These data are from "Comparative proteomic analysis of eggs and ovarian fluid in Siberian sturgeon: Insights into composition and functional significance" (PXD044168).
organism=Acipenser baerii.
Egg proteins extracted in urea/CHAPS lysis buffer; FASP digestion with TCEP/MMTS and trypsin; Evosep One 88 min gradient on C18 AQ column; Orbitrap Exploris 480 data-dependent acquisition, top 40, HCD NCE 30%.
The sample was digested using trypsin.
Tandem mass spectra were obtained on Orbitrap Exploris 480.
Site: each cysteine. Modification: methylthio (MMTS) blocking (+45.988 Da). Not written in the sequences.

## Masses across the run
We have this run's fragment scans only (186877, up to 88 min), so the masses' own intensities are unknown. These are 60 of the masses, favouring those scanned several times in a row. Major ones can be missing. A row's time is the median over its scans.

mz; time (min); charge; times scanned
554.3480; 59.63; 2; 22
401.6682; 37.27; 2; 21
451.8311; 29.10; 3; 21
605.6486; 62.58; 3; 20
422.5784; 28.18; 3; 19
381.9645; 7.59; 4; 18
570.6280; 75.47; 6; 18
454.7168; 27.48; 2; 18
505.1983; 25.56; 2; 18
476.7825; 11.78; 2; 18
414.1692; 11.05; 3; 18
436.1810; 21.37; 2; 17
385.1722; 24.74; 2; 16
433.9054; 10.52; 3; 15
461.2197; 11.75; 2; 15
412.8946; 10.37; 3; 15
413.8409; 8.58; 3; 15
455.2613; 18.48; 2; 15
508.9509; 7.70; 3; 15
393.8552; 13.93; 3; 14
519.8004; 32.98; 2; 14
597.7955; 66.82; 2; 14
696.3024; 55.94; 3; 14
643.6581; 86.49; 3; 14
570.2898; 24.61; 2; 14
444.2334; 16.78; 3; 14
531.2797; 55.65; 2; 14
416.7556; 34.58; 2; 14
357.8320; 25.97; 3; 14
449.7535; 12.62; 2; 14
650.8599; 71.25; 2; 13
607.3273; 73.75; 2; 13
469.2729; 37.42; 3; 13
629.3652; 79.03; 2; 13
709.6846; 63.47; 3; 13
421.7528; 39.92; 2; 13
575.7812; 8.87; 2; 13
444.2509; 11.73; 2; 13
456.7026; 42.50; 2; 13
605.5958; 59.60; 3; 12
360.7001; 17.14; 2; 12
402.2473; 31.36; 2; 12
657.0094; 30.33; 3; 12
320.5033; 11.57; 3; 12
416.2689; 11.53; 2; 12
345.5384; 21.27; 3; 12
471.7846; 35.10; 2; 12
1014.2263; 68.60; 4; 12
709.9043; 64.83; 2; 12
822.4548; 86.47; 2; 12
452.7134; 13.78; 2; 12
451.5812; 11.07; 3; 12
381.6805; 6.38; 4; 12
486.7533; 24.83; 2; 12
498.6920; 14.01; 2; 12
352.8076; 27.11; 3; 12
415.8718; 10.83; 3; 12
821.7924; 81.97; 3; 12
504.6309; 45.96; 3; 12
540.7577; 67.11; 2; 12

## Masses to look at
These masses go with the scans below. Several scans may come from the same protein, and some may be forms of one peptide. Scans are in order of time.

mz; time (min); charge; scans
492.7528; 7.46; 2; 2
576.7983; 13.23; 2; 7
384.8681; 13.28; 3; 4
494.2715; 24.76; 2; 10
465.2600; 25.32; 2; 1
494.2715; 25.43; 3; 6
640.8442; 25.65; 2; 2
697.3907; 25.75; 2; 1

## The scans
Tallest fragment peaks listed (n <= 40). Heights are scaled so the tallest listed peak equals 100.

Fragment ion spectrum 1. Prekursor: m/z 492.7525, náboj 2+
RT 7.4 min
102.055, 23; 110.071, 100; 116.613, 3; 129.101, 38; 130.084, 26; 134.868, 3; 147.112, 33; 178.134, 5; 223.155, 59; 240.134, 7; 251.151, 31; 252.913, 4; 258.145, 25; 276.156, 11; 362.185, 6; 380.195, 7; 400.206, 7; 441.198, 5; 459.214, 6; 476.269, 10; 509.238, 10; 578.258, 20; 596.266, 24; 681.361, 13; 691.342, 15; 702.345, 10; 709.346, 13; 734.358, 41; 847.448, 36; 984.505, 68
First choice: HIEESLEK (prob. 0.99)
Marked peaks: 110.071 (imm. H), 984.505 (precursor), 223.155 (a2), 734.358 (y6), 129.101 (y1-H2O), 847.448 (y7), 147.112 (y1), 251.151 (b2), 130.084 (y1-NH3), 258.145 (y2-H2O), 596.266 (b5), 102.055 (imm. E), 578.258 (b5-H2O), 691.342 (b6-H2O), 681.361 (a6), 709.346 (b6), 276.156 (y2), 476.269 (y4), 509.238 (b4), 380.195 (b3), 362.185 (b3-H2O)

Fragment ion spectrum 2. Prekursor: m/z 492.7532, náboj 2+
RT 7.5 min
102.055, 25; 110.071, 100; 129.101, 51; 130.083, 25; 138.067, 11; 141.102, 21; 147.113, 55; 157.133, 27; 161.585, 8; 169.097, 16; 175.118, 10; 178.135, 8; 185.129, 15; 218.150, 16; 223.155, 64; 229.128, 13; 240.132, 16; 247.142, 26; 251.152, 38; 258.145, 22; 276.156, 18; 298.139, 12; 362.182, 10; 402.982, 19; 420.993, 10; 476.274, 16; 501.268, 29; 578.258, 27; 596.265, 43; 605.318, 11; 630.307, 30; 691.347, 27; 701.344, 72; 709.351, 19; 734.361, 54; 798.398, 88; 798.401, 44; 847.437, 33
Same precursor as scan 1 and at about the same time. The peaks in common include scan 1's b2, b5, b6, y1, y2, y4, y6 and y7.
First choice: HIEESLEK (prob. 0.99)
Marked peaks: 110.071 (imm. H), 223.155 (a2), 147.113 (y1), 734.361 (y6), 129.101 (y1-H2O), 596.265 (b5), 251.152 (b2), 847.437 (y7), 578.258 (b5-H2O), 691.347 (b6-H2O), 102.055 (imm. E), 258.145 (y2-H2O), 709.351 (b6), 276.156 (y2), 476.274 (y4), 605.318 (y5), 362.182 (b3-H2O)

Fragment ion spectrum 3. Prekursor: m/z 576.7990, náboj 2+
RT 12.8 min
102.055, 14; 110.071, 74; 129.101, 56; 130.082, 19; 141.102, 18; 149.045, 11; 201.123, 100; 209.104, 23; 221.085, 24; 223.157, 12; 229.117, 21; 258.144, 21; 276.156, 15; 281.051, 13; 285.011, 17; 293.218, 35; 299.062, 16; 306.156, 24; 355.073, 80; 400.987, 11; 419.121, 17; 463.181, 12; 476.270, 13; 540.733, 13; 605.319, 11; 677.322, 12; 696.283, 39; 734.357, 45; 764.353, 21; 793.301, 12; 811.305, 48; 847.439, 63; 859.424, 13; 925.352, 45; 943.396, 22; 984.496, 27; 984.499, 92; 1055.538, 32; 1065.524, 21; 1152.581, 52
Compared with scan 2, the neutral mass is about 168.09 Da heavier. Shared peaks include that scan's y2, y4, y5, y6 and y7. Moved by the same mass: that scan's b5 to 764.353 (b7 here).
First choice: PAHIEESLEK (prob. 0.99)
Marked peaks: 984.499 (y8), 110.071 (imm. H), 847.439 (y7), 129.101 (y1-H2O), 734.357 (y6), 1055.538 (y9), 306.156 (b3), 258.144 (y2-H2O), 764.353 (b7), 141.102 (a2), 276.156 (y2), 102.055 (imm. E), 476.270 (y4), 859.424 (b8-H2O), 677.322 (b6), 605.319 (y5)

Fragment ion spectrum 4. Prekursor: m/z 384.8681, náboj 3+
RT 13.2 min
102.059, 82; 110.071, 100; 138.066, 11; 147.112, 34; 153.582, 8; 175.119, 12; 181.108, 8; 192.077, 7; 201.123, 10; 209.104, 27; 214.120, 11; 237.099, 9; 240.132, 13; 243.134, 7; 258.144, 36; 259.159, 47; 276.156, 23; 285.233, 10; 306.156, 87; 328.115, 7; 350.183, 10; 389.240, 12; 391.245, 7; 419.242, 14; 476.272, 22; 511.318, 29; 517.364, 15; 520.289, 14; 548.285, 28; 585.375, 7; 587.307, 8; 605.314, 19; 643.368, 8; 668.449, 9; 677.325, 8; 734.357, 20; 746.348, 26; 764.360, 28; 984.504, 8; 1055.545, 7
Same neutral mass as scan 3, at another charge and at about the same time. Recurring here: that scan's b6, b7, y2, y4, y5, y6, y8 and y9.
First choice: PAHIEESLEK (prob. 0.99)
Marked peaks: 110.071 (imm. H), 306.156 (b3), 258.144 (y2-H2O), 147.112 (y1), 764.360 (b7), 548.285 (b5), 209.104 (internal AH), 746.348 (b7-H2O), 276.156 (y2), 476.272 (y4), 734.357 (y6), 605.314 (y5), 520.289 (a5), 419.242 (b4), 389.240 (y3), 201.123 (internal SL), 984.504 (y8), 153.582 (b3^2+), 181.108 (internal AH-CO), 677.325 (b6), 587.307 (y5-H2O), 243.134 (internal IE), 391.245 (a4), 1055.545 (y9)

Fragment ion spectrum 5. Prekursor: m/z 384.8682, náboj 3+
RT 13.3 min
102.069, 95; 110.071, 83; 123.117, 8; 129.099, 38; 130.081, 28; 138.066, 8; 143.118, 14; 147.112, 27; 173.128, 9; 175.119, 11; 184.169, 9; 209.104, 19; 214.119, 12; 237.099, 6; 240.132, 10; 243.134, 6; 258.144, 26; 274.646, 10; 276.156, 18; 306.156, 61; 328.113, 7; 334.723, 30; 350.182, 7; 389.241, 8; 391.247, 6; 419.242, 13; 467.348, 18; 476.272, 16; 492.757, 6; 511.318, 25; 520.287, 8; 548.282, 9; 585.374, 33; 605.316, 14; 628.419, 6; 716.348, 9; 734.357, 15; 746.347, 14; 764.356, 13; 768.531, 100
The same precursor as scan 4 and at about the same time. Recurring here: scan 4's b5, b7, y1, y2, y3, y4, y5 and y6.
First choice: PAHIEESLEK (prob. 0.99)
Marked peaks: 110.071 (imm. H), 306.156 (b3), 147.112 (y1), 258.144 (y2-H2O), 276.156 (y2), 476.272 (y4), 734.357 (y6), 605.316 (y5), 746.347 (b7-H2O), 419.242 (b4), 764.356 (b7), 274.646 (b5^2+), 716.348 (y6-H2O), 548.282 (b5), 520.287 (a5), 389.241 (y3), 391.247 (a4), 492.757 (y8^2+)

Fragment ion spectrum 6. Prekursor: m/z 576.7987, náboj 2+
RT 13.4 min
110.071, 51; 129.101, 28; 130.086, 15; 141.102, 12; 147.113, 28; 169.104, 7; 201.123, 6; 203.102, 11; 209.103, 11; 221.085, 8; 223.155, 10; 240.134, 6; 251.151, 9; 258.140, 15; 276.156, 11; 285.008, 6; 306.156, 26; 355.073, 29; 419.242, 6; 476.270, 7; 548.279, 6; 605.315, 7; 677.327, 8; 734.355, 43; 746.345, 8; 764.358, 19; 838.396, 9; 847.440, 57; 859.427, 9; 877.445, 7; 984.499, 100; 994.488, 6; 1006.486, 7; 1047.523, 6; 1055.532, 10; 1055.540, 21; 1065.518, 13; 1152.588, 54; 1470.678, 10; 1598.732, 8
Same neutral mass as scan 5, in a different charge state and at about the same time. The peaks in common include that scan's b4, b5, b7, y1, y2, y4, y5 and y6.
First choice: PAHIEESLEK (prob. 0.99)
Marked peaks: 984.499 (y8), 847.440 (y7), 1152.588 (precursor), 110.071 (imm. H), 734.355 (y6), 129.101 (y1-H2O), 147.113 (y1), 306.156 (b3), 1055.540 (y9), 764.358 (b7), 130.086 (y1-NH3), 141.102 (a2), 276.156 (y2), 209.103 (internal AH), 223.155 (internal HI-CO), 251.151 (internal HI), 859.427 (b8-H2O), 677.327 (b6), 746.345 (b7-H2O), 476.270 (y4), 605.315 (y5), 1006.486 (b9), 877.445 (b8), 419.242 (b4), 548.279 (b5), 201.123 (internal SL)

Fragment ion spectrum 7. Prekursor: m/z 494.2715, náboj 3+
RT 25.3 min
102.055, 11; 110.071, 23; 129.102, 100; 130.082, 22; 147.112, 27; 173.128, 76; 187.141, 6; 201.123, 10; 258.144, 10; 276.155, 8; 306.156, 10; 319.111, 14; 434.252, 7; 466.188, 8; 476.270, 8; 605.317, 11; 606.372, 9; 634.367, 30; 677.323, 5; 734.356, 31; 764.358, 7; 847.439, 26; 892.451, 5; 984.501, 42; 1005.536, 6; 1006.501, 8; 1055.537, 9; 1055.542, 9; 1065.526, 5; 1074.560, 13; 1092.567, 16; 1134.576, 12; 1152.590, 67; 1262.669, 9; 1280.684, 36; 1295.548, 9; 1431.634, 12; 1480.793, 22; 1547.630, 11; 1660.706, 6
Against scan 3, the neutral mass is about 328.21 Da heavier. Recurring here: scan 3's y2, y4, y5, y6, y7, y8 and y9. Shifted by that mass: that scan's b3 to 634.367 (b6 here), b6 to 1005.536 (b9 here), b7 to 1092.567 (b10 here).
First choice: SLKPAHIEESLEK (prob. 0.99)
Marked peaks: 129.102 (y1-H2O), 173.128 (a2), 1152.590 (y10), 984.501 (y8), 1280.684 (y11), 734.356 (y6), 634.367 (b6), 147.112 (y1), 847.439 (y7), 110.071 (imm. H), 1480.793 (precursor), 1092.567 (b10), 1074.560 (b10-H2O), 1134.576 (y10-H2O), 102.055 (imm. E), 605.317 (y5), 201.123 (b2), 306.156 (internal PAH), 258.144 (y2-H2O), 1055.537 (y9), 1262.669 (y11-H2O), 606.372 (a6), 276.155 (y2), 476.270 (y4), 434.252 (internal KPAH), 1005.536 (b9), 677.323 (internal PAHIEE)

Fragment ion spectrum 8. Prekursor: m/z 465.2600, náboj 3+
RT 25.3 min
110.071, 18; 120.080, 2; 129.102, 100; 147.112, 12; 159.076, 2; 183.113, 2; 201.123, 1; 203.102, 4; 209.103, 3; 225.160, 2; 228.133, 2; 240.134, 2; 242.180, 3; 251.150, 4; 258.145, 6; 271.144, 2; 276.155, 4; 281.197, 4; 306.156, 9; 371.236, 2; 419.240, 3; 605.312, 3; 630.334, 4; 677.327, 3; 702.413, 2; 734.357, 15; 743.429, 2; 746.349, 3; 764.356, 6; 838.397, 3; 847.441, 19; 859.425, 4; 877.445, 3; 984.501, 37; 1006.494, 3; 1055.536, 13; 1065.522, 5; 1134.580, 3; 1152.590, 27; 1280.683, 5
Compared with scan 7, the neutral mass is about 87.03 Da lighter. Shared peaks include that scan's y2, y5, y6, y7, y8, y9, y10 and y11.
First choice: LKPAHIEESLEK (prob. 0.99)
Marked peaks: 129.102 (y1-H2O), 984.501 (y8), 1152.590 (y10), 847.441 (y7), 110.071 (imm. H), 734.357 (y6), 1055.536 (y9), 147.112 (y1), 306.156 (internal PAH), 258.145 (y2-H2O), 1280.683 (y11), 276.155 (y2), 251.150 (internal HI), 605.312 (y5), 209.103 (internal AH), 419.240 (internal PAHI), 677.327 (internal PAHIEE), 1134.580 (y10-H2O), 183.113 (internal SL-H2O), 225.160 (b2-NH3), 201.123 (internal SL)

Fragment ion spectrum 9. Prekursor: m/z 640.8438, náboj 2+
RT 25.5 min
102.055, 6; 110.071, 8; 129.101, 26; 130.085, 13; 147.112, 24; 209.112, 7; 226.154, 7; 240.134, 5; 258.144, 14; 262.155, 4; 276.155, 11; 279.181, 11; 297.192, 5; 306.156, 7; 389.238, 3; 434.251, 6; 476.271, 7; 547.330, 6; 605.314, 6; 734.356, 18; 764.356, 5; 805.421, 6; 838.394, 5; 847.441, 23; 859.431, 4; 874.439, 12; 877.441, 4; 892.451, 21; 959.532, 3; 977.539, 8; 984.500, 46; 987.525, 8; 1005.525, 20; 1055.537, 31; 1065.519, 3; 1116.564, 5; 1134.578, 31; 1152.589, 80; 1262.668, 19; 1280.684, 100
Relative to scan 8, this peptide measures about 113.09 Da lighter. The peaks in common include that scan's y1, y2, y5, y6, y7, y8, y9 and y10.
First choice: KPAHIEESLEK (prob. 0.99)
Marked peaks: 1280.684 (precursor), 1152.589 (y10), 984.500 (y8), 1055.537 (y9), 1134.578 (b10), 129.101 (y1-H2O), 147.112 (y1), 847.441 (y7), 892.451 (b8), 734.356 (y6), 258.144 (y2-H2O), 130.085 (y1-NH3), 874.439 (b8-H2O), 276.155 (y2), 279.181 (b3-H2O), 110.071 (imm. H), 987.525 (b9-H2O), 226.154 (b2), 476.271 (y4), 306.156 (internal PAH), 434.251 (b4), 102.055 (imm. E), 805.421 (b7), 547.330 (b5), 605.314 (y5), 1116.564 (b10-H2O), 297.192 (b3), 389.238 (y3)

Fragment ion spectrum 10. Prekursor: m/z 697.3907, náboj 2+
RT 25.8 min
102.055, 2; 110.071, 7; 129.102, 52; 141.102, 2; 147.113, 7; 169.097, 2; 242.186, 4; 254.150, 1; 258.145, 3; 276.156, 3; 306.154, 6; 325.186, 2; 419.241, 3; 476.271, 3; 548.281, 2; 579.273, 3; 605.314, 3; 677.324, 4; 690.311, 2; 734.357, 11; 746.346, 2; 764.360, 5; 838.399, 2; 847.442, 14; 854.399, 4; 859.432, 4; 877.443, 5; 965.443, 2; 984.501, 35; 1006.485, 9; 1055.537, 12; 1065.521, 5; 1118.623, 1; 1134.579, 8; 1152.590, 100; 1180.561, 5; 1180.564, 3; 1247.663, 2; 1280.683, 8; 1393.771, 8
Same neutral mass as scan 8, at another charge and at about the same time. Shared peaks include that scan's y2, y5, y6, y7, y8, y9, y10 and y11.
First choice: LKPAHIEESLEK (prob. 0.99)
Marked peaks: 1152.590 (y10), 129.102 (y1-H2O), 984.501 (y8), 847.442 (y7), 1055.537 (y9), 734.357 (y6), 1393.771 (precursor), 1280.683 (y11), 1134.579 (y10-H2O), 110.071 (imm. H), 147.113 (y1), 306.154 (internal PAH), 242.186 (b2), 677.324 (internal PAHIEE), 258.145 (y2-H2O), 276.156 (y2), 605.314 (y5), 476.271 (y4), 419.241 (internal PAHI), 1247.663 (b11), 548.281 (internal PAHIE), 141.102 (internal PA-CO), 102.055 (imm. E), 169.097 (internal PA), 1118.623 (b10)

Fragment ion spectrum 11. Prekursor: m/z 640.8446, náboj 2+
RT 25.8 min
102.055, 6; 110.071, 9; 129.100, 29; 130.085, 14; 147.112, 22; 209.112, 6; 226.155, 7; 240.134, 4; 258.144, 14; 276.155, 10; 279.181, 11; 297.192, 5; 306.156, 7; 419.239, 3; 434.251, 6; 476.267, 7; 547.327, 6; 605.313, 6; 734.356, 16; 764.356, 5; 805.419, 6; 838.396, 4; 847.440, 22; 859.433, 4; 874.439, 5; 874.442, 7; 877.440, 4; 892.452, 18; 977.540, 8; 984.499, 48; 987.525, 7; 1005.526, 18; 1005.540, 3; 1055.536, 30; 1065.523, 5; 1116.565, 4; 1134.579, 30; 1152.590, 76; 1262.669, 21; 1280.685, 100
The same precursor as scan 9 and at about the same time. Shared peaks include that scan's y2, y4, y5, y6, y7, y8, y9 and y10.
First choice: KPAHIEESLEK (prob. 0.99)
Marked peaks: 1280.685 (precursor), 1152.590 (y10), 984.499 (y8), 1134.579 (b10), 1055.536 (y9), 129.100 (y1-H2O), 147.112 (y1), 847.440 (y7), 892.452 (b8), 734.356 (y6), 258.144 (y2-H2O), 130.085 (y1-NH3), 279.181 (b3-H2O), 276.155 (y2), 110.071 (imm. H), 977.540 (a9), 476.267 (y4), 874.442 (b8-H2O), 987.525 (b9-H2O), 306.156 (internal PAH), 226.155 (b2), 805.419 (b7), 605.313 (y5), 102.055 (imm. E), 434.251 (b4), 297.192 (b3), 1116.565 (b10-H2O), 1005.540 (b9), 419.239 (internal PAHI)

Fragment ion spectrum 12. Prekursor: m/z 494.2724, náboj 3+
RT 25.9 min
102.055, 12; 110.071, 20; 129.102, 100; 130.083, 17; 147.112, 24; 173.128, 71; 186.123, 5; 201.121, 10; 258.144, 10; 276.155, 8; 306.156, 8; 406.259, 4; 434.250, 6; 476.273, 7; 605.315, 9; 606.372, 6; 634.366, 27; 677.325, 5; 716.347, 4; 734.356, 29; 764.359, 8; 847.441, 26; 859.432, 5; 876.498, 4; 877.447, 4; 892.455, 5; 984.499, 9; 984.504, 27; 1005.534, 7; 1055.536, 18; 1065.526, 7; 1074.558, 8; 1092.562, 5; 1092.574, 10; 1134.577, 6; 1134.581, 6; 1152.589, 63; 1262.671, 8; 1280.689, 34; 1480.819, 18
Same precursor as scan 7. Recurring here: that scan's y4, y5, y6, y7, y8, y9, y10 and y11.
First choice: SLKPAHIEESLEK (prob. 0.99)
Marked peaks: 129.102 (y1-H2O), 173.128 (a2), 1152.589 (y10), 1280.689 (y11), 734.356 (y6), 634.366 (b6), 847.441 (y7), 147.112 (y1), 110.071 (imm. H), 1055.536 (y9), 102.055 (imm. E), 258.144 (y2-H2O), 201.121 (b2), 1092.574 (b10), 984.499 (y8), 605.315 (y5), 306.156 (internal PAH), 1074.558 (b10-H2O), 276.155 (y2), 1262.671 (y11-H2O), 1005.534 (b9), 476.273 (y4), 1134.577 (y10-H2O), 606.372 (a6), 434.250 (internal KPAH), 677.325 (internal PAHIEE), 716.347 (y6-H2O), 876.498 (b8)

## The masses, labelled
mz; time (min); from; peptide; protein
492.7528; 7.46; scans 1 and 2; HIEESLEK; Vitellogenin-like (A0AAD8G1Q3)
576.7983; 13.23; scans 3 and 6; PAHIEESLEK; Vitellogenin-like (A0AAD8G1Q3)
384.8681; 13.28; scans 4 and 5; PAHIEESLEK; Vitellogenin-like (A0AAD8G1Q3)
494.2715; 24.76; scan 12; SLKPAHIEESLEK; Vitellogenin-like (A0AAD8G1Q3)
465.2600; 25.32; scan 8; LKPAHIEESLEK; Vitellogenin-like (A0AAD8G1Q3)
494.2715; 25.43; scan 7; SLKPAHIEESLEK; Vitellogenin-like (A0AAD8G1Q3)
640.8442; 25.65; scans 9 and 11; KPAHIEESLEK; Vitellogenin-like (A0AAD8G1Q3)
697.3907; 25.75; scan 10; LKPAHIEESLEK; Vitellogenin-like (A0AAD8G1Q3)

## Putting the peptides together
- Scans 1, 2, 3, 4, 5, 6, 7, 8, 9, 10, 11 and 12: 5 peptides of Vitellogenin-like (AOXY_G13922, A0AAD8G1Q3, Acipenser oxyrinchus). These scans cover residues 1027-1039 of its 1749 residues.